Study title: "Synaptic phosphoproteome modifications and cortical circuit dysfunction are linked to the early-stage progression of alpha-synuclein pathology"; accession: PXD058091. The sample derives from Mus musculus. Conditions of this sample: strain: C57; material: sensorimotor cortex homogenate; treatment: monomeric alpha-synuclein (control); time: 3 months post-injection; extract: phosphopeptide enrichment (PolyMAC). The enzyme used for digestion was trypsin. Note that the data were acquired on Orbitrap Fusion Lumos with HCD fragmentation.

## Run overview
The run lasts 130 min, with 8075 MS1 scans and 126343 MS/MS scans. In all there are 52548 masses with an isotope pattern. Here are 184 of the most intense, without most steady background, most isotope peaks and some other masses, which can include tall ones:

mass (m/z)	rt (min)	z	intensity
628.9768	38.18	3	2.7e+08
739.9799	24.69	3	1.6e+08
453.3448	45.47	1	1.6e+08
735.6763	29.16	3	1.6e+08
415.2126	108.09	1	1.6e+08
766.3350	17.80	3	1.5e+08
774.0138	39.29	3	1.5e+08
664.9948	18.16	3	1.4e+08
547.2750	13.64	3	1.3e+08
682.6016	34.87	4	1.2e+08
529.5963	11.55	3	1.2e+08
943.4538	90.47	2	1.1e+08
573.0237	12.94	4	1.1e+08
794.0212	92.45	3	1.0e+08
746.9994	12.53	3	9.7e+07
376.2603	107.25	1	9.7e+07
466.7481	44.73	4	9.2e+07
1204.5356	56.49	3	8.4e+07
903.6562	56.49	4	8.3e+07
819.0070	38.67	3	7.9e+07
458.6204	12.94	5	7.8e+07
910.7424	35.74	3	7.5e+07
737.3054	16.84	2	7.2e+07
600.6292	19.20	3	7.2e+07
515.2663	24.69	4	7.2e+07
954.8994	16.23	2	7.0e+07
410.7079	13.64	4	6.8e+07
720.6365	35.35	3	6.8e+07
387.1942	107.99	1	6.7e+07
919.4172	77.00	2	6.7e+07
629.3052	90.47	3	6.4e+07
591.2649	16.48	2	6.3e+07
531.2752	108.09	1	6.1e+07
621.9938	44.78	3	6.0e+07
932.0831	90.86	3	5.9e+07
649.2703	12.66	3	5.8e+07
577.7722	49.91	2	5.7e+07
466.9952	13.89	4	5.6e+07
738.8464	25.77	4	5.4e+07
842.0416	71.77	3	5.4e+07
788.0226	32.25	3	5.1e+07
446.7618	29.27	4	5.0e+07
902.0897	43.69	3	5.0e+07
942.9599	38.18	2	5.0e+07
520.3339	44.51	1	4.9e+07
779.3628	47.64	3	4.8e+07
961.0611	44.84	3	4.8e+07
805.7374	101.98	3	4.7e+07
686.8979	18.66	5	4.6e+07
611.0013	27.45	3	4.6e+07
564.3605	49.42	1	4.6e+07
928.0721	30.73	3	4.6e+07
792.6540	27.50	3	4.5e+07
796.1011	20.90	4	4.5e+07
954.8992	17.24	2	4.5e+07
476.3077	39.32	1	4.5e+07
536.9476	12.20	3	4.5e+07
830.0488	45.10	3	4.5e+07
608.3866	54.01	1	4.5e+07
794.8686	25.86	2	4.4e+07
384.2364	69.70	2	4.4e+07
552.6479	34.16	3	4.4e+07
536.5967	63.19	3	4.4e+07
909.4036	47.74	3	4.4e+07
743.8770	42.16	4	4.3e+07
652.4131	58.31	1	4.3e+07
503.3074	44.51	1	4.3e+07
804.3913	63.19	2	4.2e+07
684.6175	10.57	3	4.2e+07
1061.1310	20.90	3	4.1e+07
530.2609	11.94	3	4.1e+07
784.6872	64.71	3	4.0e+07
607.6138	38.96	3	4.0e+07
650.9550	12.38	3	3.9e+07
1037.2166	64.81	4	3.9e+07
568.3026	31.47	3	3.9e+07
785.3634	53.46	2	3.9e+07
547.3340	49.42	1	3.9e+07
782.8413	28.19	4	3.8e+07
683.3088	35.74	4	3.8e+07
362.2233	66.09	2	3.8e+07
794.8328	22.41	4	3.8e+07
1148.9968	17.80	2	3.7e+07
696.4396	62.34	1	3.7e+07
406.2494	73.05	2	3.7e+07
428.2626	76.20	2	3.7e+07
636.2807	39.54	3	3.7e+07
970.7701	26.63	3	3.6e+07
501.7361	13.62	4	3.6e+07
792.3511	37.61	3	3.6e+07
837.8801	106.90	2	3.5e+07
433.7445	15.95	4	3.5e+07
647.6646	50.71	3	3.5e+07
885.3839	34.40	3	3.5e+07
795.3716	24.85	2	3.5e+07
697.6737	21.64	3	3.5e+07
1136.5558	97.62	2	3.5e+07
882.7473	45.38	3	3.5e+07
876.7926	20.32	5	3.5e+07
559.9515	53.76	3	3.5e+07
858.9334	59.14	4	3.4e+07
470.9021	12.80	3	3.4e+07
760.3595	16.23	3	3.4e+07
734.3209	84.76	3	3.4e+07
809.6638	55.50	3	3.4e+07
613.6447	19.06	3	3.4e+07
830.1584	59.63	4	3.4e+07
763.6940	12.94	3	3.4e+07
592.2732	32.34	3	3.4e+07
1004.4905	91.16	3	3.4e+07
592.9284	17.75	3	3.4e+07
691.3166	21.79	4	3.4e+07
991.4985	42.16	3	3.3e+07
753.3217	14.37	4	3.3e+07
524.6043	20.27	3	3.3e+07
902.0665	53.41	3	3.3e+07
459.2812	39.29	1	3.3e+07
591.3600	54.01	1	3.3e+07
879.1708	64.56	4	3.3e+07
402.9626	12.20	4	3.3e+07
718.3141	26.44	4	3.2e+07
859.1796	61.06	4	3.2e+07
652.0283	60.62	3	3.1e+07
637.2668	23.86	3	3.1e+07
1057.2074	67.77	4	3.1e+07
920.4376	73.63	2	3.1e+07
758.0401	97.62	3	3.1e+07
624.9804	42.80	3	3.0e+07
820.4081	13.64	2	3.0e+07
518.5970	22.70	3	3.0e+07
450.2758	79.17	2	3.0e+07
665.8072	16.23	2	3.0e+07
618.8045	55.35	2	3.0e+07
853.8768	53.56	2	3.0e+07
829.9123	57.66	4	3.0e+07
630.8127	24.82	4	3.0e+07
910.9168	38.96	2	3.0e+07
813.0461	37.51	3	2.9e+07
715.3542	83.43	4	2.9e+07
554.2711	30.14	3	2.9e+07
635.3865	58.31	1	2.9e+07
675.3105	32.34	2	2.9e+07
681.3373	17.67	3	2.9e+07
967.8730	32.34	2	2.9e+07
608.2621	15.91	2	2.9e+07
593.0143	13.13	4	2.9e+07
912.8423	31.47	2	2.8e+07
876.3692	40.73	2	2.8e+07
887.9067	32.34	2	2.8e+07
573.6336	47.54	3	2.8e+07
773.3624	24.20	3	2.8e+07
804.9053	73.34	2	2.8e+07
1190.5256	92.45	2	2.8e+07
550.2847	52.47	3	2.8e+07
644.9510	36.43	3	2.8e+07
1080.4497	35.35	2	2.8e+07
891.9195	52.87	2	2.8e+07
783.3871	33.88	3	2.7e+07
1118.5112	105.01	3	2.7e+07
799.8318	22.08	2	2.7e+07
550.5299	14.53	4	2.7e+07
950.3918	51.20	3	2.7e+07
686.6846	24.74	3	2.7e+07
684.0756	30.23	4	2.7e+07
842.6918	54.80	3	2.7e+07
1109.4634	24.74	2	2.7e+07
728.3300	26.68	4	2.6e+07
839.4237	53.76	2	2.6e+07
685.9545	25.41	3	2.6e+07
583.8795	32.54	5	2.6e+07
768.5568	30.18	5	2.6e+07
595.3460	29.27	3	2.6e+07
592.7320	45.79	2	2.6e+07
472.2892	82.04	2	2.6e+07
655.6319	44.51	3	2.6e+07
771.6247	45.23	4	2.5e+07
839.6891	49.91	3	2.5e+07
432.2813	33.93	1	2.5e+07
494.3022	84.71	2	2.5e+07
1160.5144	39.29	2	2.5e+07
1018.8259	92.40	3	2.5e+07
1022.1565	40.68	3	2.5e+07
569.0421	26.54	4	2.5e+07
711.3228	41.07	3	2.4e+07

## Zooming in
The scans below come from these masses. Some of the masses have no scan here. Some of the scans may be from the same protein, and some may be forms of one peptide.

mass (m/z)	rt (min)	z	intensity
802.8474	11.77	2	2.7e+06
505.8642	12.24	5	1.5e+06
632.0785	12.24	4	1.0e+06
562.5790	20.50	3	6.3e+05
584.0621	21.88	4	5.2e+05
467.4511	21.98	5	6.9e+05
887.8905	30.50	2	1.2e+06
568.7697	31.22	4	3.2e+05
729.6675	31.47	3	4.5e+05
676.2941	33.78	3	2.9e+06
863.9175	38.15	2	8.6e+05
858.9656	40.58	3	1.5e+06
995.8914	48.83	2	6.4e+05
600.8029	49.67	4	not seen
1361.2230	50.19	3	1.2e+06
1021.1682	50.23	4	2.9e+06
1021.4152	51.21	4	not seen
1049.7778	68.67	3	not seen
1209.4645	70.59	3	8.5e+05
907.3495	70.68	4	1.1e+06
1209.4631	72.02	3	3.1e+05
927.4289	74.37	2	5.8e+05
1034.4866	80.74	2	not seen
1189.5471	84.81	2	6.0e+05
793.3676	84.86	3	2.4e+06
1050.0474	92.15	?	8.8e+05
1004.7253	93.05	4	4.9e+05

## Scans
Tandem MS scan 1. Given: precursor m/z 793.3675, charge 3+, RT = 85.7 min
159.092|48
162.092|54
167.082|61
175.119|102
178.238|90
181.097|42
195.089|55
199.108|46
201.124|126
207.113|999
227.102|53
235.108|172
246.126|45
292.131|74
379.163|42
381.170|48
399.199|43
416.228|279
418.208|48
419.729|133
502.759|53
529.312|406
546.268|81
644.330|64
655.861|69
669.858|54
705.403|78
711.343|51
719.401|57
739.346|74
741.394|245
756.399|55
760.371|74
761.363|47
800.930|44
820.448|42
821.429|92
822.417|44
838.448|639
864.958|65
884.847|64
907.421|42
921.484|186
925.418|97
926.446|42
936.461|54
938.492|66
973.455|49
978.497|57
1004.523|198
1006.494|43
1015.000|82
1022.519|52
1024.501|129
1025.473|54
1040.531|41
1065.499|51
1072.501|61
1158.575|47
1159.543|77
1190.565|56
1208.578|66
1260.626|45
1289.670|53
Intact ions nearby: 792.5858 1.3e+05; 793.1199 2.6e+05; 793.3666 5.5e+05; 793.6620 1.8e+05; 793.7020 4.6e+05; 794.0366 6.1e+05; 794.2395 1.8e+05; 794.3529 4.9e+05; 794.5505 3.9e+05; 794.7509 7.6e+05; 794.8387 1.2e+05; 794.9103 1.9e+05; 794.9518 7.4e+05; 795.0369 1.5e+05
Match: SFGSGTELGHWVTT[+79.9663]PPDIPGSR
Estimated confidence: 0.90
Next best: SFGSGTELGHWVT[+79.9663]TPPDIPGSR, 0.05
The site of the modification is ambiguous.
Matched peaks (best match): 175.119 [y(1) +R], 416.228 [y(4) +PGS], 529.312 [y(5) +I], 741.394 [y(7) +PD], 838.448 [y(8) +P], 419.729 [y(8)(2+)], 1072.501 [y(20)(2+)], 235.108 [b(2) +SF], 292.131 [b(3) +G], 379.163 [b(4) +S], 399.199 [y(4)-NH3], 921.484 [y(9)-H3PO4], 207.113 [a(2)], 195.089 [internal-GH], 201.124 [internal-VT], 381.170 [internal-GHW], 159.092 [W immonium]

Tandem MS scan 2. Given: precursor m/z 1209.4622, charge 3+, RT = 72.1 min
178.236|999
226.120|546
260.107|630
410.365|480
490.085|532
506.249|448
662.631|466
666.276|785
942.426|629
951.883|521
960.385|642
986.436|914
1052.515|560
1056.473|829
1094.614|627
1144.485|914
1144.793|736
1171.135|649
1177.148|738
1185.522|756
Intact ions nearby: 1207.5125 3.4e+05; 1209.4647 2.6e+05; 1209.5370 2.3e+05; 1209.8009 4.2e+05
Match: MQS[+79.9663]IARDSDEGS[+79.9663]EEEFFDAHENLYC[+57.0215]TEEK
Estimated confidence: 0.45
Next best: MQSIARDS[+79.9663]DEGS[+79.9663]EEEFFDAHENLYC[+57.0215]TEEK, 0.40; MQS[+79.9663]IARDS[+79.9663]DEGSEEEFFDAHENLYC[+57.0215]TEEK, 0.05
The site of the modification is ambiguous.
Matched peaks (best match): 506.249 [y(4)], 666.276 [y(5) +C[+57.0215]], 942.426 [y(7) +LY], 1056.473 [y(8) +N], 1185.522 [y(9) +E], 260.107 [b(2) +MQ], 986.436 [b(9)-H3PO4]

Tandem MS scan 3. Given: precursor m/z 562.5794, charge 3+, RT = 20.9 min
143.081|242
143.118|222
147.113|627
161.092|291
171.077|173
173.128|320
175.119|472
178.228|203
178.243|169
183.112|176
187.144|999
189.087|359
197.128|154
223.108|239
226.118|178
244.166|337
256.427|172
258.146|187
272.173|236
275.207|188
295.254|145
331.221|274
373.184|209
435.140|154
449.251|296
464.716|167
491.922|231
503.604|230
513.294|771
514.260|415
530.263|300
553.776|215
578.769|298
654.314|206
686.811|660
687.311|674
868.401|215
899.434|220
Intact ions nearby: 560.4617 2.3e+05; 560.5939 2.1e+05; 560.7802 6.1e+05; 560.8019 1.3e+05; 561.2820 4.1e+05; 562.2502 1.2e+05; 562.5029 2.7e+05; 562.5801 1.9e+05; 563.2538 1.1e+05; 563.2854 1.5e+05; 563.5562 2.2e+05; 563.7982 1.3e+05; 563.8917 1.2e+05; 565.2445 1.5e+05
Match: no reliable match

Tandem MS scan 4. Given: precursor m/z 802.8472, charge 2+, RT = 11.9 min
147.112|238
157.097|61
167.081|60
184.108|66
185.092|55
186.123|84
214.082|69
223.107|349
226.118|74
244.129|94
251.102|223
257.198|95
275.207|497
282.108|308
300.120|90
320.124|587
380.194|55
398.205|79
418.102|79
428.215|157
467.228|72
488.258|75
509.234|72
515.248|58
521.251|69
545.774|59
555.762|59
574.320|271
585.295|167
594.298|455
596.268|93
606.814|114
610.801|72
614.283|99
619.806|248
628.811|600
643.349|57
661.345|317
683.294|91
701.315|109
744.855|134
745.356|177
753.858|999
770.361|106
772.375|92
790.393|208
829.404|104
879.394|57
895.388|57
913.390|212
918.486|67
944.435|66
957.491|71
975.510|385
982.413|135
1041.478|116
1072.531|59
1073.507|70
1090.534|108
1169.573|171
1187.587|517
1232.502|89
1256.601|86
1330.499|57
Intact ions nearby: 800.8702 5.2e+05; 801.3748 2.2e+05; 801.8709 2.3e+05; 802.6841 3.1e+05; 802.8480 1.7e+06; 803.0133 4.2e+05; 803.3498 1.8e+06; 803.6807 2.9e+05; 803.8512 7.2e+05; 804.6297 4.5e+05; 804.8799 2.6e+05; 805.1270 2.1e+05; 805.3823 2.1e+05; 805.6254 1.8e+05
Match: SYS[+79.9663]PDGKESPSDKK
Estimated confidence: 0.99
Matched peaks: 147.112 [y(1) +K], 275.207 [y(2) +K], 574.320 [y(5) +PSD], 661.345 [y(6) +S], 790.393 [y(7) +E], 918.486 [y(8) +K], 975.510 [y(9) +G], 488.258 [y(9)(2+)], 1090.534 [y(10) +D], 545.774 [y(10)(2+)], 1187.587 [y(11) +P], 594.298 [y(11)(2+)], 251.102 [b(2) +SY], 418.102 [b(3) +S[+79.9663]], 1330.499 [b(12)], 257.198 [y(2)-H2O], 643.349 [y(6)-H2O], 772.375 [y(7)-H2O], 957.491 [y(9)-H2O], 1072.531 [y(10)-H2O], 1073.507 [y(10)-NH3], 1169.573 [y(11)-H2O], 585.295 [y(11)-H2O(2+)], 1256.601 [y(12)-H3PO4], 628.811 [y(12)-H3PO4(2+)], 320.124 [b(3)-H3PO4], 1232.502 [b(12)-H3PO4], 223.107 [a(2)], 753.858 [precursor-H3PO4(2+)], 157.097 [internal-SP-CO], 167.081 [internal-SP-H2O], 185.092 [internal-SP], 186.123 [internal-GK], 244.129 [internal-DK], 282.108 [internal-PSD-H2O], 300.120 [internal-PSD], 398.205 [internal-PDGK], 428.215 [internal-PSDK]

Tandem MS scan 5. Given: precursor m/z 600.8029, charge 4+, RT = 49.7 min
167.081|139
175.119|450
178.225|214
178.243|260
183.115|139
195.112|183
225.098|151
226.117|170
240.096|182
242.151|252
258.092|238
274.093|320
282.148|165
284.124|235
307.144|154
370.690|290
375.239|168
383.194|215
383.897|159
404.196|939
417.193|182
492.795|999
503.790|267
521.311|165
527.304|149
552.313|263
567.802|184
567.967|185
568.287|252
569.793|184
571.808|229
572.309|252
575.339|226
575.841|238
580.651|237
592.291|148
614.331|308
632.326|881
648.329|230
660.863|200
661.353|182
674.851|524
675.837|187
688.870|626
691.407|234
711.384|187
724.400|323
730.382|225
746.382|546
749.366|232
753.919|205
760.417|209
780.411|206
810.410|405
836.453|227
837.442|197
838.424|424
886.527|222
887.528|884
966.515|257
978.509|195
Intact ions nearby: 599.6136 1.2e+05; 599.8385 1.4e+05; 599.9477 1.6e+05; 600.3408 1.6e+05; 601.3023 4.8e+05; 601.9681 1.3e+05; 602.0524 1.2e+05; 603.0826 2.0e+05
Match: MERPGPGIKPGEVVATS[+79.9663]PLPC[+57.0215]K
Estimated confidence: 0.70
Next best: MERPGPGIKPGEVVAT[+79.9663]SPLPC[+57.0215]K, 0.15
The site of the modification is ambiguous.
Matched peaks (best match): 307.144 [y(2) +C[+57.0215]K], 404.196 [y(3) +P], 614.331 [y(5) +PL], 417.193 [b(3) +MER], 838.424 [b(8)], 966.515 [b(9) +K], 674.851 [b(13)(2+)], 724.400 [b(14)(2+) +V]

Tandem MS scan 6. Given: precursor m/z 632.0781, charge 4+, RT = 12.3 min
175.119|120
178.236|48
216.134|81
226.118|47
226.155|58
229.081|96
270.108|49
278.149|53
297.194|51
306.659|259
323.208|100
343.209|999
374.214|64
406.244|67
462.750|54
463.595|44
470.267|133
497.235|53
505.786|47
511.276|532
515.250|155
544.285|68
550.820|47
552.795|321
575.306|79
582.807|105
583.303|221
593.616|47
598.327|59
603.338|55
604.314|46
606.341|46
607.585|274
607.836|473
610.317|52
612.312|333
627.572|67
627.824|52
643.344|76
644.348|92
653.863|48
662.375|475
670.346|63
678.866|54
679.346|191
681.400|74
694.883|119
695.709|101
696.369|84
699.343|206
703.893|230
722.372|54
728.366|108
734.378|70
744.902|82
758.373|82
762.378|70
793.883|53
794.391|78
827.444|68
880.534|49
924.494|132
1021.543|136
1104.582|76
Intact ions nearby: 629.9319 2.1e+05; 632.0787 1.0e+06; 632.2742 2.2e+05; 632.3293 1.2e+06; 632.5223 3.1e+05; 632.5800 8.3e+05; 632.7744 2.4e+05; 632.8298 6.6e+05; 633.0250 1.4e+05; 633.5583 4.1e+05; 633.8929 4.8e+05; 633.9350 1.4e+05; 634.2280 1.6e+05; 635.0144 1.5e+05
Match: YQVTVHVPPTIADDQTHFTVTR
Estimated confidence: 0.90
Matched peaks: 175.119 [y(1) +R], 728.366 [b(6)], 827.444 [b(7) +V], 924.494 [b(8) +P], 462.750 [b(8)(2+)], 1021.543 [b(9) +P], 511.276 [b(9)(2+)], 653.863 [b(12)(2+) +TIA], 1104.582 [b(10)-H2O], 552.795 [b(10)-H2O(2+)], 627.572 [precursor-H2O(4+)], 627.824 [precursor-NH3(4+)]

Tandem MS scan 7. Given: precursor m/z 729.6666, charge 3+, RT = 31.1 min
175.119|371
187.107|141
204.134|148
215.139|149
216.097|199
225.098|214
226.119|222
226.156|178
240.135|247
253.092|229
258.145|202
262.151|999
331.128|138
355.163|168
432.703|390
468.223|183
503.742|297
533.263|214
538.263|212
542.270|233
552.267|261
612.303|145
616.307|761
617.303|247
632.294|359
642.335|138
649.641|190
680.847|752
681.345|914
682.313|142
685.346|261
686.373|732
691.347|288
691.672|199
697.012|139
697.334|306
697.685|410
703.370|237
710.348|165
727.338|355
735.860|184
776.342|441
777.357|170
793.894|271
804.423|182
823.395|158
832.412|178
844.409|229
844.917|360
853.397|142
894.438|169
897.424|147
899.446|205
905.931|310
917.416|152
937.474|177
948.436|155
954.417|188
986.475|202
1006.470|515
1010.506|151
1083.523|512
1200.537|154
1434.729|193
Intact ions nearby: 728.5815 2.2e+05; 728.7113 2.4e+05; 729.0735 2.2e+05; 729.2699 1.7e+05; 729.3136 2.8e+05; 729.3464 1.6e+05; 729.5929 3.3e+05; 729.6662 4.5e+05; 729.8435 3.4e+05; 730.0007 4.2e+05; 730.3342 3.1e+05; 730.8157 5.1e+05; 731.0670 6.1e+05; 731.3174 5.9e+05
Match: AAHDALRSDS[+79.9663]PPLC[+57.0215]PAADSR
Estimated confidence: 0.55
Next best: AAHDALRS[+79.9663]DSPPLC[+57.0215]PAADSR, 0.30
The site of the modification is ambiguous.
Matched peaks (best match): 175.119 [y(1) +R], 262.151 [y(2) +S], 616.307 [y(6)], 776.342 [y(7) +C[+57.0215]], 986.475 [y(9) +PL], 1083.523 [y(10) +P], 542.270 [y(10)(2+)], 954.417 [y(17)(2+)], 216.097 [y(4)-NH3(2+)], 533.263 [y(10)-H2O(2+)], 804.423 [b(8)-H2O], 1006.470 [b(10)-H3PO4], 503.742 [b(10)-H3PO4(2+)], 552.267 [b(11)-H3PO4(2+)], 697.012 [precursor-H3PO4(3+)], 240.135 [internal-PAA], 355.163 [internal-PAAD]

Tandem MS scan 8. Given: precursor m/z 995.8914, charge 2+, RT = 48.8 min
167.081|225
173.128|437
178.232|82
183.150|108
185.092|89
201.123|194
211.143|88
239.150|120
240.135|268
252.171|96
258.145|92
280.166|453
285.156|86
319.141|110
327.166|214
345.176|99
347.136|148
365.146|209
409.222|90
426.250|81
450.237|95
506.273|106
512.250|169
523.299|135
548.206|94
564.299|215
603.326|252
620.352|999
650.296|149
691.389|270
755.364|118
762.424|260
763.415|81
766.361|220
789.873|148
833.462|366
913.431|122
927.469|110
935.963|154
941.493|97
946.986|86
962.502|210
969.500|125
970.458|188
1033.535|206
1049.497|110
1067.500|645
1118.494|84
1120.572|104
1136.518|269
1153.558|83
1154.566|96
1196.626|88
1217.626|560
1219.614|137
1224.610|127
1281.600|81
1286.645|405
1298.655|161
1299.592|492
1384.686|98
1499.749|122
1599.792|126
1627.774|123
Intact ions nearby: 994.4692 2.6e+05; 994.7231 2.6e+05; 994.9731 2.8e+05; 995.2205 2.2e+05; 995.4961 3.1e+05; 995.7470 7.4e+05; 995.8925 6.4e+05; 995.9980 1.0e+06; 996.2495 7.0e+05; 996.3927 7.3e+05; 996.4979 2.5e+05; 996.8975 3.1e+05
Match: ESS[+79.9663]PLYS[+79.9663]PGFSDSTSAAK
Estimated confidence: 0.65
Next best: ES[+79.9663]SPLYS[+79.9663]PGFSDSTSAAK, 0.25
The site of the modification is ambiguous.
Matched peaks (best match): 564.299 [y(6)], 766.361 [y(8) +SD], 913.431 [y(9) +F], 970.458 [y(10) +G], 1067.500 [y(11) +P], 201.123 [y(2)-NH3], 1049.497 [y(11)-H2O], 1136.518 [y(12)-H3PO4], 1299.592 [y(13)-H3PO4], 650.296 [y(13)-H3PO4(2+)], 755.364 [y(15)-H3PO4(2+)]

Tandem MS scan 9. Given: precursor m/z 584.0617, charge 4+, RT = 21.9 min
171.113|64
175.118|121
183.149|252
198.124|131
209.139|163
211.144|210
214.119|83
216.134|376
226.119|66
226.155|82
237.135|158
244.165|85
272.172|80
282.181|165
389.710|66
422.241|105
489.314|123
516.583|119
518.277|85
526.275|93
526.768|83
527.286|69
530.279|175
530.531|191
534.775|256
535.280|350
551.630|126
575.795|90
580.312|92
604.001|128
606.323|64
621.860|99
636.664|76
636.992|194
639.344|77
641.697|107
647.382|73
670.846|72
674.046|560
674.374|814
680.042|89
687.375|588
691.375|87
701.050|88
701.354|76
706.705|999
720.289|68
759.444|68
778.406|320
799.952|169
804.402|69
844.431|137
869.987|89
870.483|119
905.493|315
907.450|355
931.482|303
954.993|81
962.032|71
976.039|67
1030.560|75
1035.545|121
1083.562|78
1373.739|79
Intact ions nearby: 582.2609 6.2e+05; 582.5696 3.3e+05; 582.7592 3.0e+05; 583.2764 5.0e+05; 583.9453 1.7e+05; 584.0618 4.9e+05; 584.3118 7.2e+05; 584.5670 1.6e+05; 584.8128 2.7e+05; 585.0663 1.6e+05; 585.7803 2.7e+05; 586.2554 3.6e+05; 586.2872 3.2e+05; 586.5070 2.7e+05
Match: SKPLAAS[+79.9663]PKPGALKESSDKVSR
Estimated confidence: 0.99
Matched peaks: 175.118 [y(1) +R], 489.314 [y(4) +KVS], 691.375 [y(6) +SD], 778.406 [y(7) +S], 389.710 [y(7)(2+)], 907.450 [y(8) +E], 1035.545 [y(9) +K], 518.277 [y(9)(2+)], 1373.739 [y(13)], 687.375 [y(13)(2+)], 799.952 [y(15)(2+) +PK], 636.664 [y(18)(3+) +AAS[+79.9663]], 706.705 [y(20)(3+) +PL], 530.279 [y(20)(4+)], 216.134 [b(2) +SK], 905.493 [y(18)-H3PO4(2+)], 962.032 [y(19)-H3PO4(2+)], 198.124 [b(2)-H2O], 226.119 [internal-PGA], 282.181 [internal-PLA], 530.531 [y(20)(4+)+i]

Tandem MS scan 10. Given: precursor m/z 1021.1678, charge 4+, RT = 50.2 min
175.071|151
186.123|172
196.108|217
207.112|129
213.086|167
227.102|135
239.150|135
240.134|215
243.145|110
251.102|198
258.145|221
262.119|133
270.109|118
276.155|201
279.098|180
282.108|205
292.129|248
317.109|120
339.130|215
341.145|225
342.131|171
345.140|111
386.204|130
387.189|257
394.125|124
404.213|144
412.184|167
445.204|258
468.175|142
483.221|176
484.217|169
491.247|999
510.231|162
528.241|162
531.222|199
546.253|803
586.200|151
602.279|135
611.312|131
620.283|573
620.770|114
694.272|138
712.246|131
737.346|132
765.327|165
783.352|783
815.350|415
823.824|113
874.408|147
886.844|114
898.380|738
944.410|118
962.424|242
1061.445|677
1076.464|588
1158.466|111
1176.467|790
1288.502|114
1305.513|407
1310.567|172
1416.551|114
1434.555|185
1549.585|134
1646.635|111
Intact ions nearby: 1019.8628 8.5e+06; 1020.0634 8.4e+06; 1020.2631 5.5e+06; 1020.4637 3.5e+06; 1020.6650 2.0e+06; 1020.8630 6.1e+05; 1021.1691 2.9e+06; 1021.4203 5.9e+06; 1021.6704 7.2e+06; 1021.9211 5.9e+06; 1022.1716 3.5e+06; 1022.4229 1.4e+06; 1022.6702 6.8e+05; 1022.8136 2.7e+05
Match: DSGGKTPGDFNYAYQKPENAAGS[+79.9663]PDEEDYDYESQEK
Estimated confidence: 0.99
Matched peaks: 276.155 [y(2) +EK], 404.213 [y(3) +Q], 491.247 [y(4) +S], 620.283 [y(5) +E], 783.352 [y(6) +Y], 898.380 [y(7) +D], 1061.445 [y(8) +Y], 531.222 [y(8)(2+)], 1176.467 [y(9) +D], 1305.513 [y(10) +E], 1434.555 [y(11) +E], 1549.585 [y(12) +D], 1646.635 [y(13) +P], 823.824 [y(13)(2+)], 317.109 [b(4)], 445.204 [b(5) +K], 546.253 [b(6) +T], 815.350 [b(9) +PGD], 962.424 [b(10) +F], 1076.464 [b(11) +N], 1310.567 [b(13) +YA], 258.145 [y(2)-H2O], 386.204 [y(3)-H2O], 387.189 [y(3)-NH3], 602.279 [y(5)-H2O], 1158.466 [y(9)-H2O], 1416.551 [y(11)-H2O], 886.844 [y(15)-H3PO4(2+)], 528.241 [b(6)-H2O], 944.410 [b(10)-H2O], 175.071 [a(2)], 186.123 [internal-GK], 213.086 [internal-PD], 227.102 [internal-PE], 243.145 [internal-GGK], 251.102 [internal-DY-CO], 262.119 [internal-FN], 270.109 [internal-PGD], 279.098 [internal-DY], 292.129 [internal-YQ], 341.145 [internal-PEN], 342.131 [internal-PDE], 345.140 [internal-ESQ], 394.125 [internal-DYD], 412.184 [internal-PENA], 483.221 [internal-PENAA], 586.200 [internal-PDEED]

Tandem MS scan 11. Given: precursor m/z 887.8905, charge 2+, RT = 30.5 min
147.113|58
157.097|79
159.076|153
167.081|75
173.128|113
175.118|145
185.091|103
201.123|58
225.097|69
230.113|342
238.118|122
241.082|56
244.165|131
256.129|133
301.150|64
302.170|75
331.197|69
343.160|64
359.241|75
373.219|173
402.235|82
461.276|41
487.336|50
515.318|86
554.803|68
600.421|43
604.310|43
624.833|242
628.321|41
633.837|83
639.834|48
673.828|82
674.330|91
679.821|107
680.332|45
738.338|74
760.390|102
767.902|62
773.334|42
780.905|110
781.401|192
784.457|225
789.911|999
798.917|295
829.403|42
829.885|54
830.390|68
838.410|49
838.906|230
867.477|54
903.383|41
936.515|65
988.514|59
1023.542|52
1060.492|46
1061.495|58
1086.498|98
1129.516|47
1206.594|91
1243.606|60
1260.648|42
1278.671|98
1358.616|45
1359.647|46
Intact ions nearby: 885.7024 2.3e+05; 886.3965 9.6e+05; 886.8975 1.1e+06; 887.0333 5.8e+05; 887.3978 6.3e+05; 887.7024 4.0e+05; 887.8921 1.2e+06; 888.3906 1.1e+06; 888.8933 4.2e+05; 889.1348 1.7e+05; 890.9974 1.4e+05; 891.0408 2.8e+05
Match: SAAAPS[+79.9663]ASST[+79.9663]PTAIASPK
Estimated confidence: 0.35
Next best: SAAAPSAS[+79.9663]ST[+79.9663]PTAIASPK, 0.25; SAAAPSASS[+79.9663]T[+79.9663]PTAIASPK, 0.15; SAAAPS[+79.9663]AS[+79.9663]STPTAIASPK, 0.05
The site of the modification is ambiguous.
Matched peaks (best match): 147.113 [y(1) +K], 244.165 [y(2) +P], 331.197 [y(3) +S], 402.235 [y(4) +A], 515.318 [y(5) +I], 784.457 [y(8) +PTA], 773.334 [y(15)(2+)], 159.076 [b(2) +SA], 230.113 [b(3) +A], 301.150 [b(4) +A], 238.118 [internal-ASP-H2O], 256.129 [internal-ASP]

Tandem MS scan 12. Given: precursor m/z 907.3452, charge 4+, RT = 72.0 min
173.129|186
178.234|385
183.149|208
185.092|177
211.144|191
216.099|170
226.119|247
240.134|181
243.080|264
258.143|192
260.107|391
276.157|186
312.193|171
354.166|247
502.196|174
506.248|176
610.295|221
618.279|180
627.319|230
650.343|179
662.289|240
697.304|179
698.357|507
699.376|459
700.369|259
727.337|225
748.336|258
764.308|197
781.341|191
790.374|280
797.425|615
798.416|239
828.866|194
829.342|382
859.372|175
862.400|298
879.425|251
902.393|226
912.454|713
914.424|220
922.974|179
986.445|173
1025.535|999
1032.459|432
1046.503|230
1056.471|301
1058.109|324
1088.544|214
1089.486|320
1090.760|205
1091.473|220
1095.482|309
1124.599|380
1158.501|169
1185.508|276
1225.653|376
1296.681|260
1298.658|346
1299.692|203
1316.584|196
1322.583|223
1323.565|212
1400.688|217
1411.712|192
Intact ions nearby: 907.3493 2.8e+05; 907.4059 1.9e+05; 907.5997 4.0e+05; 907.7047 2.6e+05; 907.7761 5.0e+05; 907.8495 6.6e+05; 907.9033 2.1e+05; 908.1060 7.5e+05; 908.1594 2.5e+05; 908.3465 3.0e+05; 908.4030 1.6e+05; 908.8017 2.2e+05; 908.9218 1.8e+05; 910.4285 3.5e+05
Match: MQS[+79.9663]IARDSDEGS[+79.9663]EEEFFDAHENLYC[+57.0215]TEEK
Estimated confidence: 0.45
Next best: MQSIARDS[+79.9663]DEGS[+79.9663]EEEFFDAHENLYC[+57.0215]TEEK, 0.35; MQS[+79.9663]IARDS[+79.9663]DEGSEEEFFDAHENLYC[+57.0215]TEEK, 0.10
The site of the modification is ambiguous.
Matched peaks (best match): 276.157 [y(2) +EK], 506.248 [y(4) +TE], 829.342 [y(6) +YC[+57.0215]], 1056.471 [y(8) +NL], 1185.508 [y(9) +E], 1322.583 [y(10) +H], 697.304 [y(11)(2+) +A], 260.107 [b(2) +MQ], 258.143 [y(2)-H2O], 243.080 [b(2)-NH3], 986.445 [b(9)-H3PO4]

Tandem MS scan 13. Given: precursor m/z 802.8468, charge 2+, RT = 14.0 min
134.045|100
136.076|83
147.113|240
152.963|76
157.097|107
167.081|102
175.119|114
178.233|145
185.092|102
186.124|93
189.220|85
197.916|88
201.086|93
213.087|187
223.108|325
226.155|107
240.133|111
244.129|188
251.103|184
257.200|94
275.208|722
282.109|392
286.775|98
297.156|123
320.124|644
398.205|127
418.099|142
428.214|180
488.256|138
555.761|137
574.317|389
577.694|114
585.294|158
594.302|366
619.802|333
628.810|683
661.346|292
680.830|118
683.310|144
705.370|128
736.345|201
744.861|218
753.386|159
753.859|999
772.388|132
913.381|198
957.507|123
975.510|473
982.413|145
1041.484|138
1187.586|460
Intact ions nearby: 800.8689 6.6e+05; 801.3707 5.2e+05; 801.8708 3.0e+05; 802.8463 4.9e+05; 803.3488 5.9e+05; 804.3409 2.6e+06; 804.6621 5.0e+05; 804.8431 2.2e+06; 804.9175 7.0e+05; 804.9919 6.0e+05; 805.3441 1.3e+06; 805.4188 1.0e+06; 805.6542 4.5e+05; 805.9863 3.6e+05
Same precursor as scan 4, but 2 min later. The peaks in common include that scan's y(1), y(2), y(5), y(6), y(9), y(9)(2+), y(11) and y(11)(2+).
Match: SYS[+79.9663]PDGKESPSDKK
Estimated confidence: 0.99
Matched peaks: 147.113 [y(1) +K], 275.208 [y(2) +K], 574.317 [y(5) +PSD], 661.346 [y(6) +S], 975.510 [y(9) +GKE], 488.256 [y(9)(2+)], 1187.586 [y(11) +PD], 594.302 [y(11)(2+)], 251.103 [b(2) +SY], 418.099 [b(3) +S[+79.9663]], 772.388 [y(7)-H2O], 957.507 [y(9)-H2O], 585.294 [y(11)-H2O(2+)], 628.810 [y(12)-H3PO4(2+)], 320.124 [b(3)-H3PO4], 223.108 [a(2)], 753.859 [precursor-H3PO4(2+)], 157.097 [internal-SP-CO], 167.081 [internal-SP-H2O], 185.092 [internal-SP], 186.124 [internal-GK], 213.087 [internal-PD], 244.129 [internal-DK], 398.205 [internal-PDGK], 428.214 [internal-PSDK], 136.076 [Y immonium]

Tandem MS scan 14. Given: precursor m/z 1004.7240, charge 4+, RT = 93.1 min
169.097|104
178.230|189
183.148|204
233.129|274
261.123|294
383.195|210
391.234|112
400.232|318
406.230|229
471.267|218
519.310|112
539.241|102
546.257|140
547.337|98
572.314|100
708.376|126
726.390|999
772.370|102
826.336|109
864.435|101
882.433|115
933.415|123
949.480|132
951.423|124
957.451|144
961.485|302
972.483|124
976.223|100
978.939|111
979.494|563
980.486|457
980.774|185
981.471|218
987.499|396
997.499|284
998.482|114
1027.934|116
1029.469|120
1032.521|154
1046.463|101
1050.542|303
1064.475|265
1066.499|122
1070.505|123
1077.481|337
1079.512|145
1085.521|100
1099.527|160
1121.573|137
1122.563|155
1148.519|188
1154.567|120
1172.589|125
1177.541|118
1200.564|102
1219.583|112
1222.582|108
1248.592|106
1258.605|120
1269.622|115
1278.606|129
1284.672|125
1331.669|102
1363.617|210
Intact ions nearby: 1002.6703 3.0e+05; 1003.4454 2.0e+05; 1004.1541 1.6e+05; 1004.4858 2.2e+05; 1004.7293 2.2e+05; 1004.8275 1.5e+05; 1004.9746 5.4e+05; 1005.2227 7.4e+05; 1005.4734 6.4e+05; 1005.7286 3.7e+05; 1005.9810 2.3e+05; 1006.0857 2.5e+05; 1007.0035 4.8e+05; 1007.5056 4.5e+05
Match: YPLGDGC[+57.0215]STLLADVLQTHNTVFQEHAAPSS[+79.9663]PGTAPAGR
Estimated confidence: 0.75
Next best: YPLGDGC[+57.0215]STLLADVLQTHNTVFQEHAAPS[+79.9663]SPGTAPAGR, 0.15
The site of the modification is ambiguous.
Matched peaks (best match): 400.232 [y(4)], 471.267 [y(5) +A], 572.314 [y(6) +T], 726.390 [y(8) +PG], 1077.481 [y(11) +PSS[+79.9663]], 539.241 [y(11)(2+)], 1148.519 [y(12) +A], 261.123 [b(2) +YP], 546.257 [b(5) +LGD], 1064.475 [b(10)], 1177.541 [b(11) +L], 1248.592 [b(12) +A], 1363.617 [b(13) +D], 980.486 [b(27)(3+)], 708.376 [y(8)-H2O], 882.433 [y(10)-H3PO4], 979.494 [y(11)-H3PO4], 1050.542 [y(12)-H3PO4], 1121.573 [y(13)-H3PO4], 1029.469 [y(20)-NH3(2+)], 1046.463 [b(10)-H2O], 1070.505 [b(20)-NH3(2+)], 233.129 [a(2)], 169.097 [internal-AP], 383.195 [internal-PLGD]

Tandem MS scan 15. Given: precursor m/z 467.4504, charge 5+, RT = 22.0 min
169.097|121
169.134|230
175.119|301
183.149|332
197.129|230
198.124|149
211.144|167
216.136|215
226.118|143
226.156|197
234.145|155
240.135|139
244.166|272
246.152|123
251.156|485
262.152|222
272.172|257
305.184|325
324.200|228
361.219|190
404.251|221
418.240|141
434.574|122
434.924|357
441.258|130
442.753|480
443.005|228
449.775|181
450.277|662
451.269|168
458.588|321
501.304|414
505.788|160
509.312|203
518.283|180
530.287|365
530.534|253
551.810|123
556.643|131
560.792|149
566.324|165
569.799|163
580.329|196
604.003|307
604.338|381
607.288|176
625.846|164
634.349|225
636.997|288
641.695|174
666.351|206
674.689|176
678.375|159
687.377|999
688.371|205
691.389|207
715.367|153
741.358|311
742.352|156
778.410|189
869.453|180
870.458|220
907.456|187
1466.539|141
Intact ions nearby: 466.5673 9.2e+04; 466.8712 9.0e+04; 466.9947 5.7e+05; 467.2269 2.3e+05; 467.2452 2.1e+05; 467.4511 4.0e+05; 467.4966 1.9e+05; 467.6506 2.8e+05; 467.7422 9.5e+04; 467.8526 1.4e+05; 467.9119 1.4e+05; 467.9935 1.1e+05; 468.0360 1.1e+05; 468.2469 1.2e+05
The same neutral mass as scan 9, at another charge and at about the same time. The peaks in common include that scan's b(2), y(1), y(6), y(7), y(8), y(9)(2+) and y(13)(2+).
Match: SKPLAAS[+79.9663]PKPGALKESSDKVSR
Estimated confidence: 0.80
Next best: S[+79.9663]KPLAASPKPGALKESSDKVSR, 0.05
The site of the modification is ambiguous.
Matched peaks (best match): 175.119 [y(1) +R], 262.152 [y(2) +S], 361.219 [y(3) +V], 604.338 [y(5) +DK], 691.389 [y(6) +S], 778.410 [y(7) +S], 907.456 [y(8) +E], 518.283 [y(9)(2+) +K], 687.377 [y(13)(2+)], 458.588 [y(13)(3+)], 216.136 [b(2) +SK], 678.375 [y(13)-H2O(2+)], 198.124 [b(2)-H2O], 226.118 [internal-PGA], 451.269 [internal-PKPGA]

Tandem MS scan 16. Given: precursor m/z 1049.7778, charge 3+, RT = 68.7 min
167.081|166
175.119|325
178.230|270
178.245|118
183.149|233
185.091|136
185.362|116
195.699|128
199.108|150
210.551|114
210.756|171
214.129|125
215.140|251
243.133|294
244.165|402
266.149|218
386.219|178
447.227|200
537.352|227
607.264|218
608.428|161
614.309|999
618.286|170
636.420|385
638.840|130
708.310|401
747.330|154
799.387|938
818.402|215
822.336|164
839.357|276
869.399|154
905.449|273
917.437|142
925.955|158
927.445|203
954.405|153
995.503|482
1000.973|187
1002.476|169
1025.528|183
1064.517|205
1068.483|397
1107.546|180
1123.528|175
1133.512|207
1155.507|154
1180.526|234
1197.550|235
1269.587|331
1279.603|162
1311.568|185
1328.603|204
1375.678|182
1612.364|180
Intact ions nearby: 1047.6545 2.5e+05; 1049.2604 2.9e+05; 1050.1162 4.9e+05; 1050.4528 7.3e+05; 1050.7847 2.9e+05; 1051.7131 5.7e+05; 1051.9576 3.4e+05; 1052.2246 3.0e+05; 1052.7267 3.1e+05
Match: LEET[+79.9663]EVRSVAS[+79.9663]NQSEMEYSSLQDMPK
Estimated confidence: 0.25
Next best: LEETEVRS[+79.9663]VAS[+79.9663]NQSEMEYSSLQDMPK, 0.20; LEET[+79.9663]EVRSVASNQS[+79.9663]EMEYSSLQDMPK, 0.20; LEETEVRS[+79.9663]VASNQS[+79.9663]EMEYSSLQDMPK, 0.20
The site of the modification is ambiguous.
Matched peaks (best match): 244.165 [y(2) +PK], 618.286 [y(5) +QDM], 818.402 [y(7) +SL], 905.449 [y(8) +S], 1068.483 [y(9) +Y], 1197.550 [y(10) +E], 1328.603 [y(11) +M], 243.133 [b(2) +LE], 1180.526 [y(10)-NH3], 1311.568 [y(11)-NH3], 1025.528 [b(9)-H3PO4], 215.140 [a(2)]

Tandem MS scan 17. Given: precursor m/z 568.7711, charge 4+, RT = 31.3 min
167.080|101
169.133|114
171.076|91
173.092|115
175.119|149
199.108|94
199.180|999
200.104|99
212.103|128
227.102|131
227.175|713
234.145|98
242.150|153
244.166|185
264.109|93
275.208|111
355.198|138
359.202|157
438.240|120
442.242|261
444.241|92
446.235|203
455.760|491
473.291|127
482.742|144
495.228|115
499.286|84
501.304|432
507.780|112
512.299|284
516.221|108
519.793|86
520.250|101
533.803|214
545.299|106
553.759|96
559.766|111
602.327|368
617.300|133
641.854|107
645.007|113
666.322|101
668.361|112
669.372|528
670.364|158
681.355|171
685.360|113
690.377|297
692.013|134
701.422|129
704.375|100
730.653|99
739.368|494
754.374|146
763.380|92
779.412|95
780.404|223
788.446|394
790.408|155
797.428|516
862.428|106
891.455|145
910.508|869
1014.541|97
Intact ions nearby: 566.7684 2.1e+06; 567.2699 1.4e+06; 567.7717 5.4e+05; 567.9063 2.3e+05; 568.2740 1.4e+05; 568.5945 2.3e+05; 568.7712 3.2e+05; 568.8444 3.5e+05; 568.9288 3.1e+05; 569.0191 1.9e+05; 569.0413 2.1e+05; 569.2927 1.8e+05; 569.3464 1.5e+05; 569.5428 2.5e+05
Match: ATSPPHLDGTS[+79.9663]NPESTVPEKK
Estimated confidence: 0.35
Next best: ATS[+79.9663]PPHLDGTSNPESTVPEKK, 0.30; ATSPPHLDGT[+79.9663]SNPESTVPEKK, 0.25
The site of the modification is ambiguous.
Matched peaks (best match): 275.208 [y(2) +KK], 501.304 [y(4) +PE], 701.422 [y(6) +TV], 788.446 [y(7) +S], 1014.541 [y(9) +PE], 507.780 [y(9)(2+)], 173.092 [b(2) +AT], 704.375 [b(7)], 242.150 [y(4)-H2O(2+)]

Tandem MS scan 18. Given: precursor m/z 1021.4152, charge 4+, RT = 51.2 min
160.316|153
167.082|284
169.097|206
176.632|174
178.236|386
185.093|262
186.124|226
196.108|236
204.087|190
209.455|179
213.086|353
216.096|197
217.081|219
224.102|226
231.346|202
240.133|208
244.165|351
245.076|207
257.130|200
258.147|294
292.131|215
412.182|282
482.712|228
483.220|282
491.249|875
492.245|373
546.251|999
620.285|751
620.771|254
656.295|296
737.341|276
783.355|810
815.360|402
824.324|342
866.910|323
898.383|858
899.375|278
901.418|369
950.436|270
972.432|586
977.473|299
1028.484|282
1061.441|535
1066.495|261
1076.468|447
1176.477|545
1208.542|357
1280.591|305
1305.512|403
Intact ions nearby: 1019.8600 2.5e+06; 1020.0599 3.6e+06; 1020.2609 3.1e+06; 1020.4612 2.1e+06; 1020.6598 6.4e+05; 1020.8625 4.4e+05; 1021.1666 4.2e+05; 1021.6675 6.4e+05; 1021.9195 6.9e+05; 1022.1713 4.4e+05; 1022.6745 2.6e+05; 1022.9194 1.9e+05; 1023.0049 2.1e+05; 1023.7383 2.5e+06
Match: DSGGKTPGDFNYAYQKPENAAGS[+79.9663]PDEEDYDYESQEK as its M+1 isotope
Estimated confidence: 0.75
Matched peaks: 491.249 [y(4)], 620.285 [y(5) +E], 783.355 [y(6) +Y], 898.383 [y(7) +D], 1061.441 [y(8) +Y], 1176.477 [y(9) +D], 1305.512 [y(10) +E], 546.251 [b(6)], 815.360 [b(9) +PGD], 1076.468 [b(11) +FN], 258.147 [y(2)-H2O], 185.093 [internal-PD-CO], 186.124 [internal-GK], 213.086 [internal-PD], 217.081 [internal-ES], 245.076 [internal-DE], 292.131 [internal-YQ], 412.182 [internal-PENA], 483.220 [internal-PENAA]

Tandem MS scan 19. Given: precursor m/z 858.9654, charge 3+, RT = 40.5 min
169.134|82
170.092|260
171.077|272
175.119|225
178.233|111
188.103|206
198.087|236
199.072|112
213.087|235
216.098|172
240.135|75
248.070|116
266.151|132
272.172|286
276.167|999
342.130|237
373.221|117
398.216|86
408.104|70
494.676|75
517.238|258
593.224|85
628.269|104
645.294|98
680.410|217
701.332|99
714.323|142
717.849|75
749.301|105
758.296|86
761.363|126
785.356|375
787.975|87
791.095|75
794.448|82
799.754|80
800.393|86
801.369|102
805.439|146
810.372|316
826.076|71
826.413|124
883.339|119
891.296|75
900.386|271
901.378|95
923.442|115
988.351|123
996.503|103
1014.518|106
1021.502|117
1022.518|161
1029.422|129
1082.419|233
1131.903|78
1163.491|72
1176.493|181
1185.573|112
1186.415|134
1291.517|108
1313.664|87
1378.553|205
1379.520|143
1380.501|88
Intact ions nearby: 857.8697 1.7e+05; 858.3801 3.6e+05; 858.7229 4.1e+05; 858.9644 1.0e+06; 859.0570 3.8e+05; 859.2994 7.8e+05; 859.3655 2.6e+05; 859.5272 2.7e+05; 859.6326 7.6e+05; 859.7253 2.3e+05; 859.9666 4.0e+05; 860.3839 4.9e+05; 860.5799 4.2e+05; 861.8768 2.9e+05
Match: QSPDEFC[+57.0215]HSDFEDAS[+79.9663]QGS[+79.9663]DTR
Estimated confidence: 0.90
Matched peaks: 175.119 [y(1) +R], 276.167 [y(2) +T], 216.098 [b(2) +QS], 517.238 [y(5)-H3PO4], 645.294 [y(6)-H3PO4], 883.339 [y(8)-H3PO4], 198.087 [b(2)-H2O], 199.072 [b(2)-NH3], 1186.415 [b(10)-NH3], 593.224 [b(10)-H2O(2+)], 188.103 [a(2)], 342.130 [internal-PDE]

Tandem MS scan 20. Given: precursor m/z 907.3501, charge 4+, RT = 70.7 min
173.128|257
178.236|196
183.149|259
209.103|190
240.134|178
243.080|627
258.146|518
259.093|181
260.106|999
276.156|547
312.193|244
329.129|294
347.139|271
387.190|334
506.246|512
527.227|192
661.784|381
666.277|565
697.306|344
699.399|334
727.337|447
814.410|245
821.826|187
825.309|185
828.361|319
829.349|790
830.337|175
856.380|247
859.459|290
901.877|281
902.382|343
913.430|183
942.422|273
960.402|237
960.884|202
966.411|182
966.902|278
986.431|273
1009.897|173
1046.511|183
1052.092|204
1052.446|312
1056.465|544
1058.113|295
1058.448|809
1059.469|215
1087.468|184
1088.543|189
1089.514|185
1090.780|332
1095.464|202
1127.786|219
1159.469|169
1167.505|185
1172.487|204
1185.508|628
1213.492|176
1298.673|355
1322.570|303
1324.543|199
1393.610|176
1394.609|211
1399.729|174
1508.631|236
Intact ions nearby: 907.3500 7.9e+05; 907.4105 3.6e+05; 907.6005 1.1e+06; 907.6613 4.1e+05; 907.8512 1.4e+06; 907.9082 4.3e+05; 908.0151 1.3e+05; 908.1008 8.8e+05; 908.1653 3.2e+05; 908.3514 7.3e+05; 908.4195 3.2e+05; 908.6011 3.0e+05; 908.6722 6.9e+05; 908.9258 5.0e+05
Match: MQSIARDS[+79.9663]DEGS[+79.9663]EEEFFDAHENLYC[+57.0215]TEEK
Estimated confidence: 0.90
Next best: MQS[+79.9663]IARDSDEGS[+79.9663]EEEFFDAHENLYC[+57.0215]TEEK, 0.05
The site of the modification is ambiguous.
Matched peaks (best match): 276.156 [y(2) +EK], 506.246 [y(4) +TE], 666.277 [y(5) +C[+57.0215]], 829.349 [y(6) +Y], 942.422 [y(7) +L], 1056.465 [y(8) +N], 1185.508 [y(9) +E], 1322.570 [y(10) +H], 661.784 [y(10)(2+)], 1393.610 [y(11) +A], 697.306 [y(11)(2+)], 1508.631 [y(12) +D], 828.361 [y(13)(2+) +F], 901.877 [y(14)(2+) +F], 966.411 [y(15)(2+) +E], 1095.464 [y(17)(2+) +EE], 260.106 [b(2) +MQ], 347.139 [b(3) +S], 258.146 [y(2)-H2O], 387.190 [y(3)-H2O], 1167.505 [y(9)-H2O], 243.080 [b(2)-NH3], 329.129 [b(3)-H2O], 986.431 [b(9)-H3PO4], 1172.487 [b(11)-H3PO4], 209.103 [internal-AH], 259.093 [internal-EE], 902.382 [y(14)(2+)+i], 1394.609 [y(11)+i]

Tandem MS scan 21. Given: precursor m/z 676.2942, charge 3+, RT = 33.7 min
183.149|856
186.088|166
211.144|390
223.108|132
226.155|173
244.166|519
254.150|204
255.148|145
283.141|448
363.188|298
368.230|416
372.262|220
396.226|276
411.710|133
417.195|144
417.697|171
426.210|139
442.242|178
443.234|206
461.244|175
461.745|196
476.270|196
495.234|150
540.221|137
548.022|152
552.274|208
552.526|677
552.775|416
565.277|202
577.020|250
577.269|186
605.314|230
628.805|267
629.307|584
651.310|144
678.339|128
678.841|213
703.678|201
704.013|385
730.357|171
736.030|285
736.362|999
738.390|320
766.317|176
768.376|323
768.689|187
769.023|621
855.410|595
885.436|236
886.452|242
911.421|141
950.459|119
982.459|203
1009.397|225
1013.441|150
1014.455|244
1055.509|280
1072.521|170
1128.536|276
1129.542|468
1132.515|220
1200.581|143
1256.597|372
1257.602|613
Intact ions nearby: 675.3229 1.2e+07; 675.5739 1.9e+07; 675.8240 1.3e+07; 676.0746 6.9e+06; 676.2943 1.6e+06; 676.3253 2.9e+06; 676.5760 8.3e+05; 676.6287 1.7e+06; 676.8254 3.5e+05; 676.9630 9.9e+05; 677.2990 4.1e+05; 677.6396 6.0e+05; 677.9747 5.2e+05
Match: TTRT[+79.9663]PEEGGYSYEISEK
Estimated confidence: 0.50
Next best: TT[+79.9663]RTPEEGGYSYEISEK, 0.25; T[+79.9663]TRTPEEGGYSYEISEK, 0.20
The site of the modification is ambiguous.
Matched peaks (best match): 363.188 [y(3) +SEK], 476.270 [y(4) +I], 605.314 [y(5) +E], 768.376 [y(6) +Y], 855.410 [y(7) +S], 1132.515 [y(10) +GGY], 540.221 [b(4)], 766.317 [b(6) +PE], 1009.397 [b(9) +EGG], 442.242 [b(4)-H3PO4], 911.421 [b(9)-H3PO4]

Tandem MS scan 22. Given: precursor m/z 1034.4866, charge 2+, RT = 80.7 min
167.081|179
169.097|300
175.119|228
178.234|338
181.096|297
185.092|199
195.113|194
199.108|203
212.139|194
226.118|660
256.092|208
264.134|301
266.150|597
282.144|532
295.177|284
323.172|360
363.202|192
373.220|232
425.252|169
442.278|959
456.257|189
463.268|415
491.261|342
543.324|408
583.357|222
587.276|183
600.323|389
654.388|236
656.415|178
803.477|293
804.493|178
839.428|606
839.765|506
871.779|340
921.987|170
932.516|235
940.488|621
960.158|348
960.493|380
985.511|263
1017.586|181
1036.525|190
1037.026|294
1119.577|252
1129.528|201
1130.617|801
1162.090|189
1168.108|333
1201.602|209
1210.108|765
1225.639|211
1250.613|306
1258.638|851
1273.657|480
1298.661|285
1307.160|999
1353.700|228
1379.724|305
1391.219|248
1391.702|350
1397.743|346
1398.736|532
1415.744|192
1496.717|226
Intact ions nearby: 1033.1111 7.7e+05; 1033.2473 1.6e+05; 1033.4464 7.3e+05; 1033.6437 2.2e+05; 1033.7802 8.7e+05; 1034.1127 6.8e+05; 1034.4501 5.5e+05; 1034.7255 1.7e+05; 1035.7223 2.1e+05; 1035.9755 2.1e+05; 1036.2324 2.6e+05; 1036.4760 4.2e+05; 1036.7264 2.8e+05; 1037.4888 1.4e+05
Match: DS[+79.9663]APTTPTSPTEFLTPGLR
Estimated confidence: 0.45
Next best: DSAPTT[+79.9663]PTSPTEFLTPGLR, 0.25; DSAPTTPTS[+79.9663]PTEFLTPGLR, 0.15; DSAPT[+79.9663]TPTSPTEFLTPGLR, 0.15
The site of the modification is ambiguous.
Matched peaks (best match): 175.119 [y(1) +R], 442.278 [y(4) +PGL], 543.324 [y(5) +T], 656.415 [y(6) +L], 803.477 [y(7) +F], 932.516 [y(8) +E], 1130.617 [y(10) +PT], 1415.744 [y(13) +PTS], 425.252 [y(4)-NH3], 600.323 [y(11)-H2O(2+)], 1397.743 [y(13)-H2O], 1398.736 [y(13)-NH3], 256.092 [b(3)-H3PO4]

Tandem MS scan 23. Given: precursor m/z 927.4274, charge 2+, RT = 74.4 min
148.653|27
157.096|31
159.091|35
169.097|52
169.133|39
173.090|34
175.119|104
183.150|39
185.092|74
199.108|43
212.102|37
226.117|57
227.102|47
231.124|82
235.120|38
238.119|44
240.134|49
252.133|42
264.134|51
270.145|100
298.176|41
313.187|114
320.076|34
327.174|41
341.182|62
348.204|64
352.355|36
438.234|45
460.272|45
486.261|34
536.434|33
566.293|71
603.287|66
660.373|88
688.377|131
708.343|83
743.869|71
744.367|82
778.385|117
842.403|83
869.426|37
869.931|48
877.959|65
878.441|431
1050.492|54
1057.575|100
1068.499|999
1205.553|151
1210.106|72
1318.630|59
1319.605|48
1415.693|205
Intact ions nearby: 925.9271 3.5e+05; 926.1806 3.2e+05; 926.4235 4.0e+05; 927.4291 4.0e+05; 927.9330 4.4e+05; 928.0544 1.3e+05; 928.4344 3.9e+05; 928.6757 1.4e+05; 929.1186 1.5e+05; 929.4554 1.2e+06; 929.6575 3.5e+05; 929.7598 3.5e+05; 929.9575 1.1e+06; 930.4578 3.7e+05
Match: SLS[+79.9663]APLHPEFEEVYR
Estimated confidence: 0.75
Next best: S[+79.9663]LSAPLHPEFEEVYR, 0.25
The site of the modification is ambiguous.
Matched peaks (best match): 175.119 [y(1) +R], 566.293 [y(4) +EVY], 842.403 [y(6) +FE], 1068.499 [y(8) +PE], 1205.553 [y(9) +H], 603.287 [y(9)(2+)], 1318.630 [y(10) +L], 1415.693 [y(11) +P], 743.869 [y(12)(2+) +A], 1050.492 [y(8)-H2O], 778.385 [y(13)-H3PO4(2+)], 270.145 [b(3)-H3PO4], 341.182 [b(4)-H3PO4], 438.234 [b(5)-H3PO4], 688.377 [b(7)-H3PO4], 878.441 [precursor-H3PO4(2+)], 169.097 [internal-AP], 199.108 [internal-PE-CO], 227.102 [internal-PE], 235.120 [internal-HP], 348.204 [internal-PLH], 744.367 [y(12)(2+)+i]

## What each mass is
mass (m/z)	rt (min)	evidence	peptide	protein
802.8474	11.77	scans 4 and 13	SYS[+79.9663]PDGKESPSDKK	Matr3
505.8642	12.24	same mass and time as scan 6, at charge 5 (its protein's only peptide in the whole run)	YQVTVHVPPTIADDQTHFTVTR	Hmcn2 (rests on one peptide)
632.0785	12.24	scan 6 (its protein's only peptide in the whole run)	YQVTVHVPPTIADDQTHFTVTR	Hmcn2 (rests on one peptide)
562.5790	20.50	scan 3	unknown	-
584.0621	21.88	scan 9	SKPLAAS[+79.9663]PKPGALKESSDKVSR	Map1b
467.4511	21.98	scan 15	SKPLAAS[+79.9663]PKPGALKESSDKVSR (site uncertain)	Map1b
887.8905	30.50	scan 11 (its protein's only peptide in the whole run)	SAAAPS[+79.9663]ASST[+79.9663]PTAIASPK (site uncertain)	Gabra3 (rests on one peptide)
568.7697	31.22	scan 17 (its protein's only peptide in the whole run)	ATSPPHLDGTS[+79.9663]NPESTVPEKK (site uncertain)	Pml (rests on one peptide)
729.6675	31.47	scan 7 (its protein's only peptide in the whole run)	AAHDALRSDS[+79.9663]PPLC[+57.0215]PAADSR (site uncertain)	Nrg2 (rests on one peptide)
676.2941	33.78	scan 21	TTRT[+79.9663]PEEGGYSYEISEK (site uncertain)	Map1b
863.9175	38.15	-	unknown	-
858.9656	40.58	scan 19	QSPDEFC[+57.0215]HSDFEDAS[+79.9663]QGS[+79.9663]DTR	Kctd16
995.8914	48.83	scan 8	ESS[+79.9663]PLYS[+79.9663]PGFSDSTSAAK (site uncertain)	Map1b
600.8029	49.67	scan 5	MERPGPGIKPGEVVATS[+79.9663]PLPC[+57.0215]K (site uncertain)	Isyna1
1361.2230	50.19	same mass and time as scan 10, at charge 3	DSGGKTPGDFNYAYQKPENAAGS[+79.9663]PDEEDYDYESQEK	Map1b
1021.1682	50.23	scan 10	DSGGKTPGDFNYAYQKPENAAGS[+79.9663]PDEEDYDYESQEK	Map1b
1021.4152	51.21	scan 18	DSGGKTPGDFNYAYQKPENAAGS[+79.9663]PDEEDYDYESQEK as its M+1 isotope (uncertain)	Map1b, if the peptide is right
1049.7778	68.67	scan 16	LEET[+79.9663]EVRSVAS[+79.9663]NQSEMEYSSLQDMPK (only a guess)	Ccar2, if the peptide is right
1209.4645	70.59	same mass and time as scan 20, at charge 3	MQSIARDS[+79.9663]DEGS[+79.9663]EEEFFDAHENLYC[+57.0215]TEEK (site uncertain)	Pitpnm2
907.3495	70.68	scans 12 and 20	MQSIARDS[+79.9663]DEGS[+79.9663]EEEFFDAHENLYC[+57.0215]TEEK (site uncertain)	Pitpnm2
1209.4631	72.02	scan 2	MQS[+79.9663]IARDSDEGS[+79.9663]EEEFFDAHENLYC[+57.0215]TEEK (site uncertain)	Pitpnm2
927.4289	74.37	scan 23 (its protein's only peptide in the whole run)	SLS[+79.9663]APLHPEFEEVYR (site uncertain)	Ccdc92 (rests on one peptide)
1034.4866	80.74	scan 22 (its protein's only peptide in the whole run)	DS[+79.9663]APTTPTSPTEFLTPGLR (site uncertain)	Sacs (rests on one peptide)
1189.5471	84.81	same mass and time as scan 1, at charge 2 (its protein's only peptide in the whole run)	SFGSGTELGHWVTT[+79.9663]PPDIPGSR (site uncertain)	Slc25a46 (rests on one peptide)
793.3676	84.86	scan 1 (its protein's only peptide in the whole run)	SFGSGTELGHWVTT[+79.9663]PPDIPGSR (site uncertain)	Slc25a46 (rests on one peptide)
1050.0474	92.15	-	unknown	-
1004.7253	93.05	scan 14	YPLGDGC[+57.0215]STLLADVLQTHNTVFQEHAAPSS[+79.9663]PGTAPAGR (site uncertain)	Pitpnm2

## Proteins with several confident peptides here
- Scans 2, 12, 14 and 20: 2 peptides of Membrane-associated phosphatidylinositol transfer protein 2 (Pitpnm2, Q6ZPQ6). These scans cover residues 327-355 and 777-814 of its 1335 residues.
- Scans 8, 9, 10, 15 and 21: 4 peptides of Microtubule-associated protein 1B (Map1b, P14873). These scans cover residues 1787-1804, 1855-1890, 1942-1958 and 2261-2282 of its 2464 residues. Scan 18 may belong here too.